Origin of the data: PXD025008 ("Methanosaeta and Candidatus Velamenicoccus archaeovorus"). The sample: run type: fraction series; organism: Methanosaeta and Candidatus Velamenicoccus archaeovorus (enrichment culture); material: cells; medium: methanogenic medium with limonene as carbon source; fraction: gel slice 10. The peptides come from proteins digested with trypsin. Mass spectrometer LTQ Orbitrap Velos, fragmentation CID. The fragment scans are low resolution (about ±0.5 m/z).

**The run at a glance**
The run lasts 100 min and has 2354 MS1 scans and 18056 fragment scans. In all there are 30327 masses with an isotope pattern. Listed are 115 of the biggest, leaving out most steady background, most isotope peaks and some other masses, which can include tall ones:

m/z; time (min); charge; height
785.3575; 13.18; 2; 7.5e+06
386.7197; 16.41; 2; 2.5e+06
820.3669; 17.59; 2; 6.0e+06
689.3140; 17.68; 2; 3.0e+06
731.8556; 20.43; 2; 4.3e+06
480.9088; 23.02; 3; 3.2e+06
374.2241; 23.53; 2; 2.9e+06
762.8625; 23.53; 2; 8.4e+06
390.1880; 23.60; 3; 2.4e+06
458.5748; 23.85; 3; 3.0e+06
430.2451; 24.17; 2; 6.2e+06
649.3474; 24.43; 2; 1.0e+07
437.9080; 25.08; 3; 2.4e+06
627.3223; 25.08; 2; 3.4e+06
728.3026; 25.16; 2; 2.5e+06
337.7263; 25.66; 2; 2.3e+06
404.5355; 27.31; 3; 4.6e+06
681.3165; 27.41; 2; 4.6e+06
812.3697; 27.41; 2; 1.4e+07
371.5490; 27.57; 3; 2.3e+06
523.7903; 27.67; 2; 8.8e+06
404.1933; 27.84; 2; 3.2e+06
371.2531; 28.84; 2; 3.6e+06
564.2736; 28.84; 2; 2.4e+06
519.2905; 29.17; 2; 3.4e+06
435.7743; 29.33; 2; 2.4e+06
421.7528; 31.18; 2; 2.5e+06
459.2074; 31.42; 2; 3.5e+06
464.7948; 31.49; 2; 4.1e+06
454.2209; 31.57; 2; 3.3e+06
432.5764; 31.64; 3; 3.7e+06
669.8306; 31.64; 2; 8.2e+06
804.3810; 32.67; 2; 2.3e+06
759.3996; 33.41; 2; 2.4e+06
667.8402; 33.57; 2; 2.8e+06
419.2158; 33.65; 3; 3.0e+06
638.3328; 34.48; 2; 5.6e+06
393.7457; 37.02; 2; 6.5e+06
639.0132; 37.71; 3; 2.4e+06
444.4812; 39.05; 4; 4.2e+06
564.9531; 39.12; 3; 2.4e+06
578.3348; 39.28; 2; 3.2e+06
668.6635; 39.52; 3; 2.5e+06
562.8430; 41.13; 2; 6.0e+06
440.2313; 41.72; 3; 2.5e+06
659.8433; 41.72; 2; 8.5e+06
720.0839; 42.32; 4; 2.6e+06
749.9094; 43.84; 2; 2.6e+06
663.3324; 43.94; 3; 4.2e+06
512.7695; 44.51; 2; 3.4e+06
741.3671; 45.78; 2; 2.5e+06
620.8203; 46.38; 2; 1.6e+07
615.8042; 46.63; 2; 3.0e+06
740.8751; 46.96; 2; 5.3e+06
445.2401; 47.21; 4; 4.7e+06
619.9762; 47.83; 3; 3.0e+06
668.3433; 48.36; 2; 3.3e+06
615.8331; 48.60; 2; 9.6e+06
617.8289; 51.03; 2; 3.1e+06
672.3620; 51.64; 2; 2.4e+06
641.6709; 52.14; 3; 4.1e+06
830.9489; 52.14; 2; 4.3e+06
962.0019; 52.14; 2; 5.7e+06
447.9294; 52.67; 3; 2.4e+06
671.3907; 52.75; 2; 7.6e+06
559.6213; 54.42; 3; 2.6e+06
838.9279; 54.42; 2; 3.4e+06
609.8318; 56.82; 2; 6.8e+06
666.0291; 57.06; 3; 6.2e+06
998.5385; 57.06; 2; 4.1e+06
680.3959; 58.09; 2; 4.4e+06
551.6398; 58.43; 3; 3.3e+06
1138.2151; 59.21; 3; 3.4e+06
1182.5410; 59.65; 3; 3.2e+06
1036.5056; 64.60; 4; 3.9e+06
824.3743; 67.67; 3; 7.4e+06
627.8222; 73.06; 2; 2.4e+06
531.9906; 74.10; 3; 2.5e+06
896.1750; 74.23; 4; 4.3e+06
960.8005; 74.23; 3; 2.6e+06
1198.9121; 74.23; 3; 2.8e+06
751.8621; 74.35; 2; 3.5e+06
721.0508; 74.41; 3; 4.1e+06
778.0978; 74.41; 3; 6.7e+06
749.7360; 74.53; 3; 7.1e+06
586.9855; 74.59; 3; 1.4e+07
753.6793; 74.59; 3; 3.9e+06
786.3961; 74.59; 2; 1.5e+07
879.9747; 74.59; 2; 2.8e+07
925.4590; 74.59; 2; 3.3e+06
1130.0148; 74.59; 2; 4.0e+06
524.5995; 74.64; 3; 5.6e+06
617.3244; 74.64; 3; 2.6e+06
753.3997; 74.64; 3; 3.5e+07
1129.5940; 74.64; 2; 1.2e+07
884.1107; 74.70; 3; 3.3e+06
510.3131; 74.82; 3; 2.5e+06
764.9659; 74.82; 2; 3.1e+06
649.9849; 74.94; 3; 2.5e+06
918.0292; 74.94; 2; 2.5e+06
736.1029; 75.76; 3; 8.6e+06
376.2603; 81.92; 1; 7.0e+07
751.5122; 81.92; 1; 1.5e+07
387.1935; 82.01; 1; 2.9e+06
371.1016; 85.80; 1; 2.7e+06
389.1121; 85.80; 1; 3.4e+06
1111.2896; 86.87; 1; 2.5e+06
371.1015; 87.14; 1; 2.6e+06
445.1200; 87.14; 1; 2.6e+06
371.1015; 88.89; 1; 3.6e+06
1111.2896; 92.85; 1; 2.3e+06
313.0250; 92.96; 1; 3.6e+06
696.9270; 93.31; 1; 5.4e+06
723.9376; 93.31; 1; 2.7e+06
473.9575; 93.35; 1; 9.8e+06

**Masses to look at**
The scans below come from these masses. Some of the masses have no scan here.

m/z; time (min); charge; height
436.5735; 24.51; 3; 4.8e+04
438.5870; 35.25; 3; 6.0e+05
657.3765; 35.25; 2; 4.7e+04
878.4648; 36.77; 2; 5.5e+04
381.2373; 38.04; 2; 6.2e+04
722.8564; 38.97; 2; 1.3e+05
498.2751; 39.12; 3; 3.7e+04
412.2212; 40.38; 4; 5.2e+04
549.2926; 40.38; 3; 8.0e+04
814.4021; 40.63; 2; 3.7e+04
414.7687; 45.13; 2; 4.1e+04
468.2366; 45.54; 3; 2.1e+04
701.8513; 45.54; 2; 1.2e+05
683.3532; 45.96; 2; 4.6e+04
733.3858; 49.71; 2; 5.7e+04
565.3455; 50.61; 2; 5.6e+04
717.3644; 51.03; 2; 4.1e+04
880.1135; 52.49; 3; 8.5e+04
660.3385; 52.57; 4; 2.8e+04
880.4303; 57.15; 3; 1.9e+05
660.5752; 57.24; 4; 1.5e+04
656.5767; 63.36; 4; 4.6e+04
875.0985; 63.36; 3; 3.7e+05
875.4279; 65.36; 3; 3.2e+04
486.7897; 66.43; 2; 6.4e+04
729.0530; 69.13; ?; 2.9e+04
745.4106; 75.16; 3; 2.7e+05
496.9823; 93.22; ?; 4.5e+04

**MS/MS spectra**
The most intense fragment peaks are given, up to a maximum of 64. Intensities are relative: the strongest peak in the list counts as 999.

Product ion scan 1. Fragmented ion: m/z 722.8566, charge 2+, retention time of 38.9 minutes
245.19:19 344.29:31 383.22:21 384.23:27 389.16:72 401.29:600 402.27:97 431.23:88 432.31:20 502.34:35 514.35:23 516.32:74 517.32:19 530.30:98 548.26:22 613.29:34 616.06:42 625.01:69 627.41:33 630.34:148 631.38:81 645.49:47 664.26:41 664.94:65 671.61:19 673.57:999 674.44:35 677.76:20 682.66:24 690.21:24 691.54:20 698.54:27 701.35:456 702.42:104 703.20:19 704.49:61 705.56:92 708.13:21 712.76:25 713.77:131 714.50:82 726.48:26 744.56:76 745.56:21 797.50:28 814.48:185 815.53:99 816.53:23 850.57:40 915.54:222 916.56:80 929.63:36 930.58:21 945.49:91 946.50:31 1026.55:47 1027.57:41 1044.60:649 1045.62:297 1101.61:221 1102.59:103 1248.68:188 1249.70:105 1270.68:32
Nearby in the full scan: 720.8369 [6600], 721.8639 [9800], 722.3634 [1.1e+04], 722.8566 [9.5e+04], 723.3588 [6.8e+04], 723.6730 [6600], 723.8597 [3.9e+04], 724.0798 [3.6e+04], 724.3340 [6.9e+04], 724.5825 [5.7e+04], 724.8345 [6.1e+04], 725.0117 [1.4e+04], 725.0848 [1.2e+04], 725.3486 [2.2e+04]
Peak labels: 516.32 y4, 630.34 y5 +N, 701.35 y6 +A, 814.48 y7 +I, 915.54 y8 +T, 1044.60 y9 +E, 1101.61 y10 +G, 1248.68 y11 +F, 625.01 y11^2+, 673.57 y12^2+ +P, 344.29 b3 +VPF, 530.30 b5 +GE, 744.56 b7 +TI, 815.53 b8 +A, 929.63 b9 +N, 1270.68 b12 +DPE, 726.48 b7-18, 502.34 a5, 401.29 y3 or b4, 713.77 p-18^2+, 517.32 y4 isotope, 702.42 y6 isotope, 745.56 b7 isotope, 816.53 b8 isotope, 916.56 y8 isotope, 930.58 b9 isotope, 1045.62 y9 isotope, 1102.59 y10 isotope, 1249.70 y11 isotope
Peptide call: VPFGETIANDPER, 0.99

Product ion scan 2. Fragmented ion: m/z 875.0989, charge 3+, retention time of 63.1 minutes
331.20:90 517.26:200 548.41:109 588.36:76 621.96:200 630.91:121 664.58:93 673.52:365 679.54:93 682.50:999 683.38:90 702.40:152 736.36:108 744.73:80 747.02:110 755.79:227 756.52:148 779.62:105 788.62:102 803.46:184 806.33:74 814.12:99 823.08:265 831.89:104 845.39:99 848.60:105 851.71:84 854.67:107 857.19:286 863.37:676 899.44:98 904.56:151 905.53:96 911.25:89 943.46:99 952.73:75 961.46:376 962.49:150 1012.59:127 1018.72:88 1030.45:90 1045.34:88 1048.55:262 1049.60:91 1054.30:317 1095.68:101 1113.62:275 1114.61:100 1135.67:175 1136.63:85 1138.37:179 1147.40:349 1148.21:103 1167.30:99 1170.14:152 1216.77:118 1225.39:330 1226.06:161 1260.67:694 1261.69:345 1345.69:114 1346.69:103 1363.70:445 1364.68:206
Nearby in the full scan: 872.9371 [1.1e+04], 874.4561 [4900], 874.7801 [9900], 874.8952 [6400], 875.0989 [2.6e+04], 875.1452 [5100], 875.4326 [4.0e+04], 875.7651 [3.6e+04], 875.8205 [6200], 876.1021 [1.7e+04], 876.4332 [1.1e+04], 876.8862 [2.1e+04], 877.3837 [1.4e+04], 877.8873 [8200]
Peak labels: 331.20 y3 +GVR, 517.26 y4 +W, 588.36 y5 +A, 702.40 y6 +N, 803.46 y7 +T, 904.56 y8 +T, 1048.55 y10 +SG, 1135.67 y11 +S, 1363.70 y13 +PM, 682.50 y13^2+, 755.79 y14^2+ +F, 806.33 y15^2+ +T, 863.37 y16^2+ +L, 899.44 b9, 1012.59 b10 +L, 1113.62 b11 +T, 1260.67 b12 +F, 630.91 b12^2+, 679.54 b13^2+ +P, 788.62 b15^2+ +MS, 911.25 b18^2+ +SGT, 1018.72 b20^2+ +TN, 1054.30 b21^2+ +A, 1147.40 b22^2+ +W, 1225.39 b24^2+ +GV, 1345.69 y13-18, 673.52 y13-18^2+, 747.02 y14-18^2+, 1095.68 b11-18, 621.96 b12-18^2+, 779.62 b15-18^2+, 823.08 b16-18^2+, 952.73 b19-18^2+, 961.46 y9 or b19^2+, 905.53 y8 isotope, 1049.60 y10 isotope, 1114.61 b11 isotope, 1136.63 y11 isotope, 1261.69 b12 isotope, 1346.69 y13-18 isotope, 1364.68 y13 isotope
Peptide call: LGALKGDDELTFPMSSGTTNAWGVR, 0.99

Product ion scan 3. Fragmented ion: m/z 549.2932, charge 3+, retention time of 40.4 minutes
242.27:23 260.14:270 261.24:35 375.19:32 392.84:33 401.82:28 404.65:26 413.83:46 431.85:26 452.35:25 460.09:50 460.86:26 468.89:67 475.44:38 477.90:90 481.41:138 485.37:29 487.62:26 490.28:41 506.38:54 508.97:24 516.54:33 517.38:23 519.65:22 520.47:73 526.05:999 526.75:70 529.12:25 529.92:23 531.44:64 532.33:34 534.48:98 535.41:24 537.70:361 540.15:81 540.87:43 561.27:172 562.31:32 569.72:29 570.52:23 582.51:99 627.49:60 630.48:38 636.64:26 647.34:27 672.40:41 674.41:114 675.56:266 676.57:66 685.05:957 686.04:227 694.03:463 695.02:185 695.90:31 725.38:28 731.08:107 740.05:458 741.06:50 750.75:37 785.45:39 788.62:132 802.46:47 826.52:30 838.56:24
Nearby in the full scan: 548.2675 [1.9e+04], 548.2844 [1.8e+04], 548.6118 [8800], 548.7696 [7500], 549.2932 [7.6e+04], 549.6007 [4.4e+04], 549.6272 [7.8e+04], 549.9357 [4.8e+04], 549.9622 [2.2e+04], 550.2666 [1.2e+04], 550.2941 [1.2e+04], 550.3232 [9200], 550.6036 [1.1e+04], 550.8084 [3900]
Peak labels: 260.14 y2 +IK, 375.19 y3 +D, 490.28 y4 +D, 561.27 y5 +A, 674.41 y6 +L, 802.46 y7 +Q, 694.03 b12^2+, 477.90 b8-18^2+, 534.48 b9-18^2+, 685.05 b12-18^2+, 562.31 y5 isotope
Peptide call: EKEKDLTQLADDIK, 0.99

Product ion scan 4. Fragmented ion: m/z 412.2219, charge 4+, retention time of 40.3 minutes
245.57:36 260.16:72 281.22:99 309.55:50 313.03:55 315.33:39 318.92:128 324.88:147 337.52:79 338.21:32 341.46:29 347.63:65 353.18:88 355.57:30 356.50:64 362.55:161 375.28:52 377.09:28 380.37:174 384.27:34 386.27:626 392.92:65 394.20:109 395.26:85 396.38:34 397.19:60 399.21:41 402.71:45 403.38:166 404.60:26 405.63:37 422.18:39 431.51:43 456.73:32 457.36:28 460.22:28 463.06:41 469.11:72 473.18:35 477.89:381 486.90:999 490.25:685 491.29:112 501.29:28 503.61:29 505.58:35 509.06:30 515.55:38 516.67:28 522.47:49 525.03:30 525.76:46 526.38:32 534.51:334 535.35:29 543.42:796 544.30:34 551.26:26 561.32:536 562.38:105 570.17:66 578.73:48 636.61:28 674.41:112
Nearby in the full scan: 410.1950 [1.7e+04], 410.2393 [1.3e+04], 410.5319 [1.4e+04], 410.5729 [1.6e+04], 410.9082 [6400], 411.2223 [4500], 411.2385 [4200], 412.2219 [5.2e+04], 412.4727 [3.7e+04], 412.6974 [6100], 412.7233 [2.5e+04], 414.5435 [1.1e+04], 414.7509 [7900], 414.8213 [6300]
The same neutral mass as scan 3, in a different charge state and at about the same time. The peaks in common include that scan's y2, y3, y4, y5 and y6.
Peak labels: 260.16 y2 +IK, 375.28 y3 +D, 490.25 y4 +D, 561.32 y5 +A, 281.22 y5^2+, 674.41 y6 +L, 486.90 b8^2+, 324.88 b8^3+, 543.42 b9^2+ +L, 362.55 b9^3+, 386.27 b10^3+ +A, 477.89 b8-18^2+, 534.51 b9-18^2+, 491.29 y4 isotope, 562.38 y5 isotope
Peptide call: EKEKDLTQLADDIK, 0.98

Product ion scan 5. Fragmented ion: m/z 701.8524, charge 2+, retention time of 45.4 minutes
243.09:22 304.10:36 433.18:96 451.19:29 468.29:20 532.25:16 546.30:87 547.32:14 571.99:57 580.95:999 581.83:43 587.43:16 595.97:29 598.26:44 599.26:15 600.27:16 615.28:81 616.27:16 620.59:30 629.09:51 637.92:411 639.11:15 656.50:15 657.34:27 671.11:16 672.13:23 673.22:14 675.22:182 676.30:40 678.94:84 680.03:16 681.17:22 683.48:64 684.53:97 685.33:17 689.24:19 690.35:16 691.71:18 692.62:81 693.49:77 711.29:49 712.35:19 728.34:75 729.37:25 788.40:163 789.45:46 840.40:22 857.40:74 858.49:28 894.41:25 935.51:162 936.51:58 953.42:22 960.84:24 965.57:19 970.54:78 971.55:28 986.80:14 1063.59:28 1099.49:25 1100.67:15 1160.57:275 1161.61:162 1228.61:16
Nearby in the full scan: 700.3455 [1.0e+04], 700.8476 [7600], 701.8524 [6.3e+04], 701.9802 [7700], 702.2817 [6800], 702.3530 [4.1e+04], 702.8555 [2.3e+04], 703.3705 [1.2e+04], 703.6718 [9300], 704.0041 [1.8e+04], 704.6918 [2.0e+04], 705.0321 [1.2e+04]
Peak labels: 304.10 y2 +ER, 433.18 y3 +E, 546.30 y4 +I, 675.22 y5 +E, 788.40 y6 +L, 935.51 y7 +F, 1063.59 y8 +Q, 1160.57 y9 +P, 580.95 y9^2+, 637.92 y10^2+ +N, 243.09 b3 +GAN, 615.28 b6 +PQF, 728.34 b7 +L, 857.40 b8 +E, 970.54 b9 +I, 1099.49 b10 +E, 1228.61 b11 +E, 657.34 y5-18, 451.19 b5-17, 598.26 b6-17, 711.29 b7-17, 840.40 b8-17, 953.42 b9-17, 692.62 p-18^2+, 547.32 y4 isotope, 599.26 b6-17 isotope, 616.27 b6 isotope, 676.30 y5 isotope, 712.35 b7-17 isotope, 729.37 b7 isotope, 789.45 y6 isotope, 858.49 b8 isotope, 936.51 y7 isotope, 971.55 b9 isotope, 1100.67 b10 isotope, 1161.61 y9 isotope
Peptide call: GANPQFLEIEER, 0.99

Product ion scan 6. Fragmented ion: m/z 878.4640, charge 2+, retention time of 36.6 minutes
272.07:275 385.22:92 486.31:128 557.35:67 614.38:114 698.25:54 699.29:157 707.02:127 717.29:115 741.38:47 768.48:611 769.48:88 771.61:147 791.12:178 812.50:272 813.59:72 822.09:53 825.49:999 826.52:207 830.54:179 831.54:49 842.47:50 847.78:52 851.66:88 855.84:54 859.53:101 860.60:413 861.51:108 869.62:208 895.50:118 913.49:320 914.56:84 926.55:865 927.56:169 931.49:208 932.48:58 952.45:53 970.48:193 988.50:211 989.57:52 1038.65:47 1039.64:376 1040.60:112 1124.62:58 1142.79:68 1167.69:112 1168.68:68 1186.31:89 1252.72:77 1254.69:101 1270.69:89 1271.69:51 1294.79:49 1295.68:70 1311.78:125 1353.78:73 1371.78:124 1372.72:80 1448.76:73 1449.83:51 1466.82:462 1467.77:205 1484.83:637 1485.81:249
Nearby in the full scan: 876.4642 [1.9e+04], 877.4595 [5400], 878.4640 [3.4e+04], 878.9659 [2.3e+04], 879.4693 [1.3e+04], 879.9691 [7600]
Peak labels: 272.07 y2 +PR, 385.22 y3 +I, 486.31 y4 +T, 557.35 y5 +A, 614.38 y6 +G, 768.48 y8 +PG, 825.49 y9 +G, 926.55 y10 +T, 1039.64 y11 +L, 1167.69 y12 +Q, 1254.69 y13 +S, 1311.78 y14 +G, 707.02 y15^2+ +T, 771.61 y16^2+ +E, 822.09 y17^2+ +T, 717.29 b7, 830.54 b8 +L, 931.49 b9 +T, 988.50 b10 +G, 1142.79 b12 +PG, 1270.69 b14 +GA, 1371.78 b15 +T, 1484.83 b16 +I, 1294.79 y14-17, 699.29 b7-18, 812.50 b8-18, 913.49 b9-18, 970.48 b10-18, 1124.62 b12-18, 1252.72 b14-18, 1353.78 b15-18, 1466.82 b16-18, 869.62 p-18^2+, 769.48 y8 isotope, 813.59 b8-18 isotope, 826.52 y9 isotope, 831.54 b8 isotope, 914.56 b9-18 isotope, 927.56 y10 isotope, 932.48 b9 isotope, 989.57 b10 isotope, 1040.60 y11 isotope, 1168.68 y12 isotope, 1271.69 b14 isotope, 1372.72 b15 isotope, 1485.81 b16 isotope
Peptide call: ITETGSQLTGPGGATIPR, 0.99

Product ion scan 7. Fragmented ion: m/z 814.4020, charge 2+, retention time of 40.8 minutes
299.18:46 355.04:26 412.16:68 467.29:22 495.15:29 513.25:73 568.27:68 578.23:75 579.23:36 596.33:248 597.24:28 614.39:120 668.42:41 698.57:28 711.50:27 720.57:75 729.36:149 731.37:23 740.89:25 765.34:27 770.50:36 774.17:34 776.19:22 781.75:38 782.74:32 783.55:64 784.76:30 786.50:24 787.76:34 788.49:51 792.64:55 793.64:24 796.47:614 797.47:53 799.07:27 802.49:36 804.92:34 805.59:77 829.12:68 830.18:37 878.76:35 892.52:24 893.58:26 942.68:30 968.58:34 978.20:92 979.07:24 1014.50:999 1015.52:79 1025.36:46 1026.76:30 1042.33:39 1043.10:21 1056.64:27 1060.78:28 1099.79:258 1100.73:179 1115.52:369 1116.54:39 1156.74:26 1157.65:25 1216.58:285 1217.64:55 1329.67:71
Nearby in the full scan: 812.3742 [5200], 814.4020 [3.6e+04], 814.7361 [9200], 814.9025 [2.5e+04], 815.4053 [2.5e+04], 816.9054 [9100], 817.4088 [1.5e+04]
Peak labels: 467.29 y3 +EYR, 568.27 y4 +T, 731.37 y5 +Y, 788.49 y6 +G, 1014.50 y8 +PE, 1115.52 y9 +T, 1216.58 y10 +T, 1329.67 y11 +I, 729.36 y12^2+ +Q, 299.18 b3 +AVQ, 513.25 b5 +IT, 614.39 b6 +T, 711.50 b7 +P, 596.33 b6-18, 597.24 b6-18 isotope, 1015.52 y8 isotope, 1116.54 y9 isotope, 1217.64 y10 isotope
Peptide call: AVQITTPEGYTEYR, 0.99

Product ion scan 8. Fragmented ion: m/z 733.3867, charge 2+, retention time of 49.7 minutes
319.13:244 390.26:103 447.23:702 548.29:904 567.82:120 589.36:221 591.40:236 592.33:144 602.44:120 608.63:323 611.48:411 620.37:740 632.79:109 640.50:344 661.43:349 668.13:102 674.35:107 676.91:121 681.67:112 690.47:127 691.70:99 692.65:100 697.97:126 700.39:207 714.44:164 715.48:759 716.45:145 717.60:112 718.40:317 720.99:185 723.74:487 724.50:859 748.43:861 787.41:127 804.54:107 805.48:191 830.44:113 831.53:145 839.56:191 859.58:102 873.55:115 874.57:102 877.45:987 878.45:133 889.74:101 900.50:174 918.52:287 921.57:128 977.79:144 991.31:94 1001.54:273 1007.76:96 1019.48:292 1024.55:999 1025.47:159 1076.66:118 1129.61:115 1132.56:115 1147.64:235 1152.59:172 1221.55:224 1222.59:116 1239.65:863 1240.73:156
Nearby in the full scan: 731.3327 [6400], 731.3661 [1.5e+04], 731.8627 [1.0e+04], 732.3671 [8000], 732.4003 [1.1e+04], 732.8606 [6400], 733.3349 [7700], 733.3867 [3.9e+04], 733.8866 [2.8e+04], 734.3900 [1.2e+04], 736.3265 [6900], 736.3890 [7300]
Peak labels: 319.13 y3 +GSR, 390.26 y4 +A, 447.23 y5 +G, 548.29 y6 +T, 661.43 y7 +L, 748.43 y8 +S, 877.45 y9 +E, 1024.55 y10 +F, 1152.59 y11 +Q, 1239.65 y12 +S, 620.37 y12^2+, 676.91 y13^2+ +I, 589.36 b5, 718.40 b6 +E, 805.48 b7 +S, 918.52 b8 +L, 1019.48 b9 +T, 1076.66 b10 +G, 1147.64 b11 +A, 700.39 b6-18, 787.41 b7-18, 900.50 b8-18, 1001.54 b9-18, 1129.61 b11-18, 690.47 a6, 724.50 p-18^2+, 878.45 y9 isotope, 1025.47 y10 isotope, 1240.73 y12 isotope
Peptide call: LISQFESLTGAGSR, 0.99

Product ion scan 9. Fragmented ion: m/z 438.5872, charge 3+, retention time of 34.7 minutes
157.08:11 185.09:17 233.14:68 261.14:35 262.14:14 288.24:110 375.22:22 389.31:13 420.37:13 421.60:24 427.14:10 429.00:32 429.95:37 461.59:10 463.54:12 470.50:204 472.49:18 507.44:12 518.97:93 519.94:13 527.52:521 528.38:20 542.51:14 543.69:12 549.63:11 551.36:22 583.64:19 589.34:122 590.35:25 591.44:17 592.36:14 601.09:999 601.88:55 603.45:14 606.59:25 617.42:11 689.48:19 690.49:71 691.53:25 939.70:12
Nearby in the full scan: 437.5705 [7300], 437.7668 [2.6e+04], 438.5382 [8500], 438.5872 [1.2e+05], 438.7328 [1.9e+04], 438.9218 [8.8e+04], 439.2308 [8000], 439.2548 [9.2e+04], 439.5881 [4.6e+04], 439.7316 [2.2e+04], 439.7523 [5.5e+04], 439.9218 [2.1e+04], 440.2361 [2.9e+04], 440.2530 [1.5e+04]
Peak labels: 421.60 y7^2+, 527.52 y9^2+ +NP, 601.09 y10^2+ +F, 261.14 b2 +IF, 551.36 b5-18, 233.14 a2, 470.50 y8^2+ or b8^2+
Peptide call: IFNPPKELVEK, 0.99

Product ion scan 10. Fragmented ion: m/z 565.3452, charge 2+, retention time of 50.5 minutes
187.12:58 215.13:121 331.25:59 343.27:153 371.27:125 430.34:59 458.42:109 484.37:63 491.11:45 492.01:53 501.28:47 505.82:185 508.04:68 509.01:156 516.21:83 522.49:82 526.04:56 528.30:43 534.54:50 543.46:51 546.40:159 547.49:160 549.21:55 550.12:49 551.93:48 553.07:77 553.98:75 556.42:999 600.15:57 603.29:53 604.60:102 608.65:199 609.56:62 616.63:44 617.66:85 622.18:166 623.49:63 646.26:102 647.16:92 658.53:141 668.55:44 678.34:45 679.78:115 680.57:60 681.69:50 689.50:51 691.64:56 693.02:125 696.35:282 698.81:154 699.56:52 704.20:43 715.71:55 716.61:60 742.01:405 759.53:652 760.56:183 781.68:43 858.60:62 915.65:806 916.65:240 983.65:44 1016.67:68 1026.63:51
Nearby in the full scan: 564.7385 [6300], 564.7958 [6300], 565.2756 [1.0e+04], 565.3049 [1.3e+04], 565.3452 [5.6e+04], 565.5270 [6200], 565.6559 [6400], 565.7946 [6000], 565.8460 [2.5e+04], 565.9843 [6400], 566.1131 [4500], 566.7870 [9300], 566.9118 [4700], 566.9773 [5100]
Peak labels: 331.25 y3 +ALK, 430.34 y4 +V, 543.46 y5 +I, 658.53 y6 +D, 759.53 y7 +T, 858.60 y8 +V, 915.65 y9 +G, 458.42 y9^2+, 1016.67 y10 +T, 509.01 y10^2+, 215.13 b2 +LT, 371.27 b4 +GV, 983.65 b10, 187.12 a2, 343.27 a4, 556.42 p-18^2+, 760.56 y7 isotope, 916.65 y9 isotope
Peptide call: LTGVTDIVALK, 0.99

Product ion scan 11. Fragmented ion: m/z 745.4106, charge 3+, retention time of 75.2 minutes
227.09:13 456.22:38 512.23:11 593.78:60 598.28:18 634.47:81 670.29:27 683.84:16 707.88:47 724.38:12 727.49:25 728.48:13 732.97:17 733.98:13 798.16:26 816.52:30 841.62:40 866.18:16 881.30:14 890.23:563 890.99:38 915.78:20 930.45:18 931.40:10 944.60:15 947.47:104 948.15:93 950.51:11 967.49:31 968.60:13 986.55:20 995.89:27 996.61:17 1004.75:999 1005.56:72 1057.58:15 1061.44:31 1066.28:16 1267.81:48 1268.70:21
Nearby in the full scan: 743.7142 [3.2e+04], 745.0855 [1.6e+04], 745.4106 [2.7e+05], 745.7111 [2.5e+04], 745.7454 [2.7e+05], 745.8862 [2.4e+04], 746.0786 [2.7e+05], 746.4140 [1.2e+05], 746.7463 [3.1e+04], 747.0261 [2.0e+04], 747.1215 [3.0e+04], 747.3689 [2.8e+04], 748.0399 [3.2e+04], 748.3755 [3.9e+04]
Peak labels: 598.28 y6, 816.52 y8 +AF, 1057.58 y10 +LQ, 1267.81 y12 +PL, 634.47 y12^2+, 798.16 y15^2+ +DLV, 841.62 y16^2+ +S, 890.23 y17^2+ +P, 593.78 y17^3+, 947.47 y18^2+ +D, 1004.75 y19^2+ +N, 670.29 y19^3+, 707.88 y20^3+ +I, 456.22 b4, 967.49 b9, 968.60 b9 isotope, 1268.70 y12 isotope
Peptide call: IINDPSDLVPLLQAFGSAVHK, 0.99

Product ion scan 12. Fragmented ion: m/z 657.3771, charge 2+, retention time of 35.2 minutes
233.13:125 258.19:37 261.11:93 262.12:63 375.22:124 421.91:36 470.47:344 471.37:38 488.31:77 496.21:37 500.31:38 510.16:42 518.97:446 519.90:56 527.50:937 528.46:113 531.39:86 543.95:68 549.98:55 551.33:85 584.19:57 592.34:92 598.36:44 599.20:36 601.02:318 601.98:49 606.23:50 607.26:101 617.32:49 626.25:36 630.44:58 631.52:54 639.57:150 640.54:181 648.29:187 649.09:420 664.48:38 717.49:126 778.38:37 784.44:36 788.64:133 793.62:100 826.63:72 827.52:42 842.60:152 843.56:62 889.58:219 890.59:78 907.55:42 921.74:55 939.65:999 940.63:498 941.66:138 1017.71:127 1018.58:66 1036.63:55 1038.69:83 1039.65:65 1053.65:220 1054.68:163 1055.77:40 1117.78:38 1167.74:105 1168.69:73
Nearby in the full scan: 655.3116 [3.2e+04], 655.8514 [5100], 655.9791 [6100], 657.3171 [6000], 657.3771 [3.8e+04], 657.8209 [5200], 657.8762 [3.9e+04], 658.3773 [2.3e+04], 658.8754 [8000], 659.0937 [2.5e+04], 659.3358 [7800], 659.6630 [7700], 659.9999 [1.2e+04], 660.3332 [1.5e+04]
The same neutral mass as scan 9, at another charge. Shared peaks include scan 9's b2, y7^2+, y9^2+ and y10^2+.
Peak labels: 488.31 y4, 842.60 y7 +PKE, 421.91 y7^2+, 939.65 y8 +P, 1053.65 y9 +N, 527.50 y9^2+, 601.02 y10^2+ +F, 261.11 b2 +IF, 826.63 b7, 1038.69 b9 +LV, 1167.74 b10 +E, 258.19 y2-18, 1036.63 y9-17, 551.33 b5-18, 233.13 a2, 375.22 y3 or b3, 470.47 y8^2+ or b8^2+, 648.29 p-18^2+, 827.52 b7 isotope, 843.56 y7 isotope, 940.63 y8 isotope, 1039.65 b9 isotope, 1054.68 y9 isotope, 1168.69 b10 isotope
Peptide call: IFNPPKELVEK, 0.99

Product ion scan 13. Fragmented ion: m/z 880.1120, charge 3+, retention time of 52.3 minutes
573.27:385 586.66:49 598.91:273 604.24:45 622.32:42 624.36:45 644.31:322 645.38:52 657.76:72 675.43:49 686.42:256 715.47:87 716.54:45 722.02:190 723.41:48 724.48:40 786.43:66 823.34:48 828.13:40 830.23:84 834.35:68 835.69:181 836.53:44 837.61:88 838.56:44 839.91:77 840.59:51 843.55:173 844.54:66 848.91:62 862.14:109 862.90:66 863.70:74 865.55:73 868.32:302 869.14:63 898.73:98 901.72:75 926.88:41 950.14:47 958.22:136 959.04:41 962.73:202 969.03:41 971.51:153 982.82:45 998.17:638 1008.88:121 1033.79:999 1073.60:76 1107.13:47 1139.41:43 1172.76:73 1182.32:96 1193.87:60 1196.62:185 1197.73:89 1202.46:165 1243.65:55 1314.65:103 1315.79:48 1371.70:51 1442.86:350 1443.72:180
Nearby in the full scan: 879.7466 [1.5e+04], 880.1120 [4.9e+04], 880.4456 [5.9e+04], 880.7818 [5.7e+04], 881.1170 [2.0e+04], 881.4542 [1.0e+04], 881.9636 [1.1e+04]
Peak labels: 573.27 y5, 644.31 y6 +A, 715.47 y7 +A, 786.43 y8 +A, 843.55 y9 +G, 971.51 y11 +GA, 1196.62 y14 +PGA, 598.91 y14^2+, 982.82 y23^2+, 604.24 b6, 675.43 b7 +A, 1172.76 b12, 1243.65 b13 +A, 1314.65 b14 +A, 1371.70 b15 +G, 686.42 b15^2+, 1442.86 b16 +A, 722.02 b16^2+, 898.73 b21^2+, 962.73 b23^2+ +GA, 998.17 b24^2+ +A, 1033.79 b25^2+ +A, 1182.32 b28^2+ +PAE, 645.38 y6 isotope, 716.54 y7 isotope, 844.54 y9 isotope, 1197.73 y14 isotope, 1315.79 b14 isotope, 1443.72 b16 isotope
Peptide call: FGVTAQAPVMAVAAGAPGAGAGAAAPAEEK, 0.90

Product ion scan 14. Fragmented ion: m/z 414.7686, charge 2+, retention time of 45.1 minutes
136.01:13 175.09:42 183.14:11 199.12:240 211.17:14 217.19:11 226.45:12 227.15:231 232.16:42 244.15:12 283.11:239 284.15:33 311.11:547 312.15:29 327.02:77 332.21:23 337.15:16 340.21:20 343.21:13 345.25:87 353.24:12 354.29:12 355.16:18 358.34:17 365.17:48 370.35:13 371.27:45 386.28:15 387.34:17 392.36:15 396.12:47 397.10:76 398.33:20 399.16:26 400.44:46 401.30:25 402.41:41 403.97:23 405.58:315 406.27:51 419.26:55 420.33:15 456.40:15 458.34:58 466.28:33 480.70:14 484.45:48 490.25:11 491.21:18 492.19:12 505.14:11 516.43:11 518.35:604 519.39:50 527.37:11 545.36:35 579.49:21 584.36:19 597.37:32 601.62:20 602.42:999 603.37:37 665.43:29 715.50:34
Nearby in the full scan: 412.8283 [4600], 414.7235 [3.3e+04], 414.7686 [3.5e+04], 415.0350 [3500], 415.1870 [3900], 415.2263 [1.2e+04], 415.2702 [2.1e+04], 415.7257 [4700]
Peak labels: 175.09 y1 +R, 232.16 y2 +G, 345.25 y3 +L, 458.34 y4 +I, 545.36 y5 +S, 602.42 y6 +G, 715.50 y7 +L, 227.15 b2 +LL, 371.27 b4 +GS, 484.45 b5 +I, 597.37 b6 +L, 466.28 b5-18, 579.49 b6-18, 199.12 a2, 405.58 p-18^2+, 603.37 y6 isotope
Peptide call: LLGSILGR, 0.99

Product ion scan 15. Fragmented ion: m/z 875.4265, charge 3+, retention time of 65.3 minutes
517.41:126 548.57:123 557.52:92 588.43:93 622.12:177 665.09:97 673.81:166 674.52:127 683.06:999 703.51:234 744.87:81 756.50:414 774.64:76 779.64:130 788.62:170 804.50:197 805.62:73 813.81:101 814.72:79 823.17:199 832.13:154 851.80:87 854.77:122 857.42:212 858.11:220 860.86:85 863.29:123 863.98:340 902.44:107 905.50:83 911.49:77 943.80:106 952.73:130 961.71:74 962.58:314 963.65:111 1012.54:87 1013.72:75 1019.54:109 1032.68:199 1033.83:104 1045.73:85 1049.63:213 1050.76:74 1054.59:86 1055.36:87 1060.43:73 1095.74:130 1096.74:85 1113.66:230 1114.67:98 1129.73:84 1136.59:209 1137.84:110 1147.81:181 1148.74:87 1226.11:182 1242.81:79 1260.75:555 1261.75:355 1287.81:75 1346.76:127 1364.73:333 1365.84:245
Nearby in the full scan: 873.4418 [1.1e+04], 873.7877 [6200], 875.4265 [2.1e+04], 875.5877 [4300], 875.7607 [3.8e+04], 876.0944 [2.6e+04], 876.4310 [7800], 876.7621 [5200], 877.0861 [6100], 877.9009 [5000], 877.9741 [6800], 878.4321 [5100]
Relative to scan 2, the neutral mass is about 0.98 Da heavier. Shared peaks include scan 2's b10, b11, b12, b15^2+, b21^2+, b22^2+, y4 and y5.
Peak labels: 517.41 y4, 588.43 y5 +A, 703.51 y6 +N(+0.98), 804.50 y7 +T, 905.50 y8 +T, 962.58 y9 +G, 1049.63 y10 +S, 1136.59 y11 +S, 1364.73 y13 +PM, 683.06 y13^2+, 756.50 y14^2+ +F, 1012.54 b10, 1113.66 b11 +T, 557.52 b11^2+, 1260.75 b12 +F, 744.87 b14^2+ +PM, 788.62 b15^2+ +S, 832.13 b16^2+ +S, 860.86 b17^2+ +G, 961.71 b19^2+ +TT, 1054.59 b21^2+ +N(+0.98)A, 1147.81 b22^2+ +W, 1346.76 y13-18, 1242.81 b12-18, 622.12 b12-18^2+, 779.64 b15-18^2+, 823.17 b16-18^2+, 952.73 b19-18^2+, 1045.73 b21-18^2+, 805.62 y7 isotope, 963.65 y9 isotope, 1050.76 y10 isotope, 1114.67 b11 isotope, 1261.75 b12 isotope, 1365.84 y13 isotope
Peptide call: LGALKGDDELTFPMSSGTTN(+0.98)AWGVR, 0.98

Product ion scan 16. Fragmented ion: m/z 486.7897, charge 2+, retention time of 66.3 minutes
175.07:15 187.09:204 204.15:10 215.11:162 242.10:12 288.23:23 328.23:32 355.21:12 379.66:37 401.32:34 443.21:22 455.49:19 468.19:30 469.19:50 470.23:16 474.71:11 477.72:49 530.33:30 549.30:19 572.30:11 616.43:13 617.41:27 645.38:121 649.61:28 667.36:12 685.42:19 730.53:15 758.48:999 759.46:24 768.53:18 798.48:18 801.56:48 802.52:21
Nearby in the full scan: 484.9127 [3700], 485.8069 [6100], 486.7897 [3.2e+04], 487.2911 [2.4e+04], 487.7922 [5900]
Peak labels: 288.23 y2 +IR, 401.32 y3 +L, 530.33 y4 +E, 645.38 y5 +D, 758.48 y6 +L, 379.66 y6^2+, 215.11 b2 +TI, 328.23 b3 +L, 443.21 b4 +D, 572.30 b5 +E, 685.42 b6 +L, 798.48 b7 +I, 187.09 a2, 477.72 p-18^2+, 759.46 y6 isotope
Peptide call: TILDELIR, 0.99

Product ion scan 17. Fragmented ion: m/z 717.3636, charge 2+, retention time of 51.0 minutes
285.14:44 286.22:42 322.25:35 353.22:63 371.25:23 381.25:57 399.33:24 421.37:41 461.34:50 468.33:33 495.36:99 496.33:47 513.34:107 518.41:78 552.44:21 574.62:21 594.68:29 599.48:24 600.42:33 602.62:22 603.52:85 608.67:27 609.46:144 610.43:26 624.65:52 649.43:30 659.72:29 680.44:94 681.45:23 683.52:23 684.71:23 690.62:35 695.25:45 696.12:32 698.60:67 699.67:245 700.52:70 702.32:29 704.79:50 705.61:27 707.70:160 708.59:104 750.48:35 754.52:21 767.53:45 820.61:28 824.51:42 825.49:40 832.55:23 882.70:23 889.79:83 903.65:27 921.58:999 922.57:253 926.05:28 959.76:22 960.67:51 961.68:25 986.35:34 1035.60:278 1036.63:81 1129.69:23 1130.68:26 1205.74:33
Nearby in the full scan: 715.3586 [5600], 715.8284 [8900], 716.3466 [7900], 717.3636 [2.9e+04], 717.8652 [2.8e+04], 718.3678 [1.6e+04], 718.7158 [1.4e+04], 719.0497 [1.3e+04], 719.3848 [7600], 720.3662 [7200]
Peak labels: 322.25 y2 +FR, 421.37 y3 +V, 552.44 y4 +M, 609.46 y5 +G, 680.44 y6 +A, 767.53 y7 +S, 824.51 y8 +G, 921.58 y9 +P, 461.34 y9^2+, 1035.60 y10 +N, 1205.74 y12 +GL, 603.52 y12^2+, 399.33 b4, 513.34 b5 +N, 610.43 b6 +P, 754.52 b8 +GS, 750.48 y7-17, 1130.68 y11-18, 381.25 b4-18, 495.36 b5-18, 649.43 b7-18, 371.25 a4, 681.45 y6 isotope, 922.57 y9 isotope, 1036.63 y10 isotope
Peptide call: EVGLNPGSAGMVFR, 0.99

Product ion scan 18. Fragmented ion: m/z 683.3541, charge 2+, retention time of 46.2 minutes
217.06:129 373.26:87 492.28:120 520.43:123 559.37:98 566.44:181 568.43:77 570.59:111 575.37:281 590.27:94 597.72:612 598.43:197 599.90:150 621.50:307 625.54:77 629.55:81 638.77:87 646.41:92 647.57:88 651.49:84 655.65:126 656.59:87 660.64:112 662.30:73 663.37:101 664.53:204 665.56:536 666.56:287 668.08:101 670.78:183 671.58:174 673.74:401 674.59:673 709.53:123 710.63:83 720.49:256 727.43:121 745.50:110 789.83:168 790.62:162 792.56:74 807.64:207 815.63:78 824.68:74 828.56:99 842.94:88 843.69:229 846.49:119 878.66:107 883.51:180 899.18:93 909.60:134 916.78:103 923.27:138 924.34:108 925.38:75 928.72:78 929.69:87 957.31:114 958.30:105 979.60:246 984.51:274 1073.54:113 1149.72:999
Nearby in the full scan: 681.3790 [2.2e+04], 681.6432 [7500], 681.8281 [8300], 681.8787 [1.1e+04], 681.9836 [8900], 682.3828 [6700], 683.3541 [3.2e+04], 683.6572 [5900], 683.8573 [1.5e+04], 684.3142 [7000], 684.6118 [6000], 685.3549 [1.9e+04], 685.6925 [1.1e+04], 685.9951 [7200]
Peak labels: 373.26 y3 +RPT, 520.43 y4 +F, 621.50 y5 +T, 720.49 y6 +V, 807.64 y7 +S, 878.66 y8 +A, 979.60 y9 +T, 1149.72 y11 +GI, 559.37 b6, 646.41 b7 +S, 745.50 b8 +V, 846.49 b9 +T, 727.43 b8-18, 828.56 b9-18, 217.06 y2 or b2, 575.37 y11^2+ or b11^2+, 674.59 p-18^2+
Peptide call: DTGITASVTFRPT, 0.99

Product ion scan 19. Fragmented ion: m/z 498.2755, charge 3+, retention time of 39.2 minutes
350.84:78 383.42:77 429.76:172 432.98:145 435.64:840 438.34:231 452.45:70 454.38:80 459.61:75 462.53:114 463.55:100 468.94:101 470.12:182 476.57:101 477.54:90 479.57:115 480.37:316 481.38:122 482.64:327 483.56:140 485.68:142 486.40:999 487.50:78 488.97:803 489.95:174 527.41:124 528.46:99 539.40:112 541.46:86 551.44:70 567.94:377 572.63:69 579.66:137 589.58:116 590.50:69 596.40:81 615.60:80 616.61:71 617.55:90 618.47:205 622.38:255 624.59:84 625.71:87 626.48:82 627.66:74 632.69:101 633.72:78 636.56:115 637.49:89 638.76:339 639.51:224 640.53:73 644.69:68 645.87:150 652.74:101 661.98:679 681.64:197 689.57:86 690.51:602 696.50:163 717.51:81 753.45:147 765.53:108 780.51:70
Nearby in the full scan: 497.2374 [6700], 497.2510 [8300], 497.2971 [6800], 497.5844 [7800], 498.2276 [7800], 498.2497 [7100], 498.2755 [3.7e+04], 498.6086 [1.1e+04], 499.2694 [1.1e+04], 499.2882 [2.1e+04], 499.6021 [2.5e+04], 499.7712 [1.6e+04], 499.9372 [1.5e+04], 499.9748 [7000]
Peak labels: 438.34 y4, 551.44 y5 +I, 622.38 y6 +A, 454.38 y9^2+ +DGI, 482.64 y10^2+ +G, 539.40 y11^2+ +I, 567.94 y12^2+ +G, 618.47 y13^2+ +T, 661.98 y14^2+ +S, 690.51 y15^2+ +G
Peptide call: LGSTGIGDGIAIPHGK, 0.99

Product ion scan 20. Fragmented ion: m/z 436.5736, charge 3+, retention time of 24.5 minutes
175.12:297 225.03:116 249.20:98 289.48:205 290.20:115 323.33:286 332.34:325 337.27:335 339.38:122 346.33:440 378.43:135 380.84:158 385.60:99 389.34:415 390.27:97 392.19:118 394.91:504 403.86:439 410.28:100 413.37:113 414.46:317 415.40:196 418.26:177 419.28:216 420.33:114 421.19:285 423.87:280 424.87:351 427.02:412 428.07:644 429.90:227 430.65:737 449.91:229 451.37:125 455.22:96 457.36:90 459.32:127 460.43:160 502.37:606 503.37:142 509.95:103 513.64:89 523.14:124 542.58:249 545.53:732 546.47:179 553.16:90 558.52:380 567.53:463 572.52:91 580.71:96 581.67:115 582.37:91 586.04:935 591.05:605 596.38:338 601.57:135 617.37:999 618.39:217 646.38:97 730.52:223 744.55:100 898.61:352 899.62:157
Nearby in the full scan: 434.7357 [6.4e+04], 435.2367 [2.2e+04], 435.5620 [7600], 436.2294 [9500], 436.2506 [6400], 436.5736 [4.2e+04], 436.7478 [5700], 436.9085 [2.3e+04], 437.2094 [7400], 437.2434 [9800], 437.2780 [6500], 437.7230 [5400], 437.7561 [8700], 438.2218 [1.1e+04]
Peak labels: 175.12 y1 +R, 290.20 y2 +D, 389.34 y3 +V, 502.37 y4 +L, 617.37 y5 +D, 730.52 y6 +I, 898.61 y8 +PA, 449.91 y8^2+, 542.58 y10^2+ +GK, 586.04 y11^2+ +S, 225.03 b2 +HS, 410.28 b4 +GK, 346.33 b7^2+ +PAI, 403.86 b8^2+ +D, 460.43 b9^2+ +L, 509.95 b10^2+ +V, 567.53 b11^2+ +D, 392.19 b4-18 or y7-18^2+, 430.65 p-18^3+, 390.27 y3 isotope, 503.37 y4 isotope, 618.39 y5 isotope, 899.62 y8 isotope
Peptide call: HSGKPAIDLVDR, 0.99

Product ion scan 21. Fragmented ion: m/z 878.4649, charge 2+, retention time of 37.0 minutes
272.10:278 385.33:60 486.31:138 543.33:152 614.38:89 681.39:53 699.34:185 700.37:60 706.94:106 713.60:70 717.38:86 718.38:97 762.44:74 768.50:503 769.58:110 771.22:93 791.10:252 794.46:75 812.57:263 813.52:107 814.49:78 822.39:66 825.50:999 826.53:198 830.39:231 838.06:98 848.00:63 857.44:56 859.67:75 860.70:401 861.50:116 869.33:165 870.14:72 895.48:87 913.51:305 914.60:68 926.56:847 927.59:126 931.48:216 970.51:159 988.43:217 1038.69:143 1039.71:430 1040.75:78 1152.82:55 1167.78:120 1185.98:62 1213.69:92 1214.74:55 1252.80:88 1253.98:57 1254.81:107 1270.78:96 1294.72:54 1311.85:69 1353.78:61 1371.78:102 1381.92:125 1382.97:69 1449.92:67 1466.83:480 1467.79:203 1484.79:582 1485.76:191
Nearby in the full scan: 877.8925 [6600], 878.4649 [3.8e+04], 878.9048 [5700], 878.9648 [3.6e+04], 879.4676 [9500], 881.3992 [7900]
The same precursor as scan 6 and at about the same time. The peaks in common include that scan's y8, y9, y10, y11, y12, y13, y14 and y15^2+.
Peak labels: 272.10 y2 +PR, 385.33 y3 +I, 486.31 y4 +T, 614.38 y6 +GA, 768.50 y8 +PG, 825.50 y9 +G, 926.56 y10 +T, 1039.71 y11 +L, 1167.78 y12 +Q, 1254.81 y13 +S, 1311.85 y14 +G, 706.94 y15^2+ +T, 717.38 b7, 830.39 b8 +L, 931.48 b9 +T, 988.43 b10 +G, 1270.78 b14, 1371.78 b15 +T, 1484.79 b16 +I, 1294.72 y14-17, 762.44 y16-18^2+, 699.34 b7-18, 812.57 b8-18, 913.51 b9-18, 970.51 b10-18, 1353.78 b15-18, 1466.83 b16-18, 869.33 p-18^2+, 769.58 y8 isotope, 813.52 b8-18 isotope, 826.53 y9 isotope, 927.59 y10 isotope, 1040.75 y11 isotope, 1485.76 b16 isotope
Peptide call: ITETGSQLTGPGGATIPR, 0.99

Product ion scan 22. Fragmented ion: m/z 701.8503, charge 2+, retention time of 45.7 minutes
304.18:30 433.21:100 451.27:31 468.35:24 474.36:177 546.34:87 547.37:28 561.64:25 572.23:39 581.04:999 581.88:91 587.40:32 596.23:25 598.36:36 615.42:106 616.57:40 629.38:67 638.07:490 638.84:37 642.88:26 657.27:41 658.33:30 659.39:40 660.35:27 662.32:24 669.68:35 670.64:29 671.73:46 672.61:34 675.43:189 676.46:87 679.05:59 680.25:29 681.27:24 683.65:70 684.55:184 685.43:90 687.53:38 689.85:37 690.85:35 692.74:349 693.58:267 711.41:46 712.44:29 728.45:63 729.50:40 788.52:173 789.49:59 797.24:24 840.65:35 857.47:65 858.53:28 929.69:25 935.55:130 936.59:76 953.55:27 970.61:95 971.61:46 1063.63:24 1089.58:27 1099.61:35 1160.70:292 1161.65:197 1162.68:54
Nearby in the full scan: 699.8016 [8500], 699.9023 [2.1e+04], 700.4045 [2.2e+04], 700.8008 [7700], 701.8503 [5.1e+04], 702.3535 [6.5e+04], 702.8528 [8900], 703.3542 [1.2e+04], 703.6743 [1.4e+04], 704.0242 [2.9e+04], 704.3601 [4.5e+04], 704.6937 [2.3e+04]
The same precursor as scan 5 and at about the same time. Shared peaks include that scan's y4, y5, y6, y7, y8, y9, y9^2+ and y10^2+.
Peak labels: 304.18 y2 +ER, 433.21 y3 +E, 546.34 y4 +I, 675.43 y5 +E, 788.52 y6 +L, 935.55 y7 +F, 1063.63 y8 +Q, 1160.70 y9 +P, 581.04 y9^2+, 638.07 y10^2+ +N, 468.35 b5, 615.42 b6 +F, 728.45 b7 +L, 857.47 b8 +E, 970.61 b9 +I, 1099.61 b10 +E, 451.27 b5-17, 598.36 b6-17, 711.41 b7-17, 953.55 b9-17, 587.40 a6, 692.74 p-18^2+, 547.37 y4 isotope, 616.57 b6 isotope, 676.46 y5 isotope, 789.49 y6 isotope, 858.53 b8 isotope, 936.59 y7 isotope, 971.61 b9 isotope, 1161.65 y9 isotope
Peptide call: GANPQFLEIEER, 0.99

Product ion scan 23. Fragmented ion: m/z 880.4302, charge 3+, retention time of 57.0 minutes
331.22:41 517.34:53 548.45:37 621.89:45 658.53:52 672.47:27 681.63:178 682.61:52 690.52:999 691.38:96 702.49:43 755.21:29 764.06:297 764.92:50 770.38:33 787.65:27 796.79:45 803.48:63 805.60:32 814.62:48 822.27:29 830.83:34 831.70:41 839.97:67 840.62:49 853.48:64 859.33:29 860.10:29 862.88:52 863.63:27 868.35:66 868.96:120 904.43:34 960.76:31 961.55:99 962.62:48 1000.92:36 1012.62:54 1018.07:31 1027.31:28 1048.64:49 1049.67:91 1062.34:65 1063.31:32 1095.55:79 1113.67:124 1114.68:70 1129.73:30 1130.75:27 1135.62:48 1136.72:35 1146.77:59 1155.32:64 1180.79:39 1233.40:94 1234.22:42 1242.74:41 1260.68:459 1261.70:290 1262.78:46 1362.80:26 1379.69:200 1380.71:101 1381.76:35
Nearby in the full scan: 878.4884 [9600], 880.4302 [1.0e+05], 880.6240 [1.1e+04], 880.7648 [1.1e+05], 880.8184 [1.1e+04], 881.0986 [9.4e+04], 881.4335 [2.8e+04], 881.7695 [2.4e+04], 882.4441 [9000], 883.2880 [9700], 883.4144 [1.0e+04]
Relative to scan 2, the neutral mass is about 15.99 Da heavier. The peaks in common include scan 2's b12, y3, y4, y6, y7, y8, y10 and y11. Shifted by that mass, divided by the ion's charge: scan 2's b24^2+ to 1233.40, y13 to 1379.69, y13^2+ to 690.52, y14^2+ to 764.06, y15^2+ to 814.62.
Peak labels: 331.22 y3 +GVR, 517.34 y4 +W, 702.49 y6 +NA, 803.48 y7 +T, 904.43 y8 +T, 961.55 y9 +G, 1048.64 y10 +S, 1135.62 y11 +S, 1379.69 y13 +PM(+15.99), 690.52 y13^2+, 764.06 y14^2+ +F, 814.62 y15^2+ +T, 770.38 b8, 1012.62 b10 +EL, 1113.67 b11 +T, 1260.68 b12 +F, 839.97 b16^2+, 1233.40 b24^2+, 681.63 y13-18^2+, 1242.74 b12-18, 962.62 y9 isotope, 1114.68 b11 isotope, 1136.72 y11 isotope, 1261.70 b12 isotope, 1380.71 y13 isotope
Peptide call: LGALKGDDELTFPM(+15.99)SSGTTNAWGVR, 0.99

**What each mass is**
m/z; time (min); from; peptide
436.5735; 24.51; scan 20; HSGKPAIDLVDR
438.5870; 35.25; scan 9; IFNPPKELVEK
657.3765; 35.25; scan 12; IFNPPKELVEK
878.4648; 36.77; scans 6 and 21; ITETGSQLTGPGGATIPR
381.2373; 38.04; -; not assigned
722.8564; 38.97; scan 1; VPFGETIANDPER
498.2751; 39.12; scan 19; LGSTGIGDGIAIPHGK
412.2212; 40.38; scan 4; EKEKDLTQLADDIK
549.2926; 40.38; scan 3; EKEKDLTQLADDIK
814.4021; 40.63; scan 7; AVQITTPEGYTEYR
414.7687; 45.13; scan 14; LLGSILGR
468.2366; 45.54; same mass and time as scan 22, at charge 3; GANPQFLEIEER
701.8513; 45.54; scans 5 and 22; GANPQFLEIEER
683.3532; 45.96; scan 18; DTGITASVTFRPT
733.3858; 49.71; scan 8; LISQFESLTGAGSR
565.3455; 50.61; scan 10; LTGVTDIVALK
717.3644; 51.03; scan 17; EVGLNPGSAGMVFR
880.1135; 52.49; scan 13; FGVTAQAPVMAVAAGAPGAGAGAAAPAEEK
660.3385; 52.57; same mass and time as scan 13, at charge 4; FGVTAQAPVMAVAAGAPGAGAGAAAPAEEK
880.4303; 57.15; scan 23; LGALKGDDELTFPM(+15.99)SSGTTNAWGVR
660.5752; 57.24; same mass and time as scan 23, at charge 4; LGALKGDDELTFPM(+15.99)SSGTTNAWGVR
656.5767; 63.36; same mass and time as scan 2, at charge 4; LGALKGDDELTFPMSSGTTNAWGVR
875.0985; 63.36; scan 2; LGALKGDDELTFPMSSGTTNAWGVR
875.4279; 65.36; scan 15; LGALKGDDELTFPMSSGTTN(+0.98)AWGVR
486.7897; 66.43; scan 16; TILDELIR
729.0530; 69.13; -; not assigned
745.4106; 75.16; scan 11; IINDPSDLVPLLQAFGSAVHK
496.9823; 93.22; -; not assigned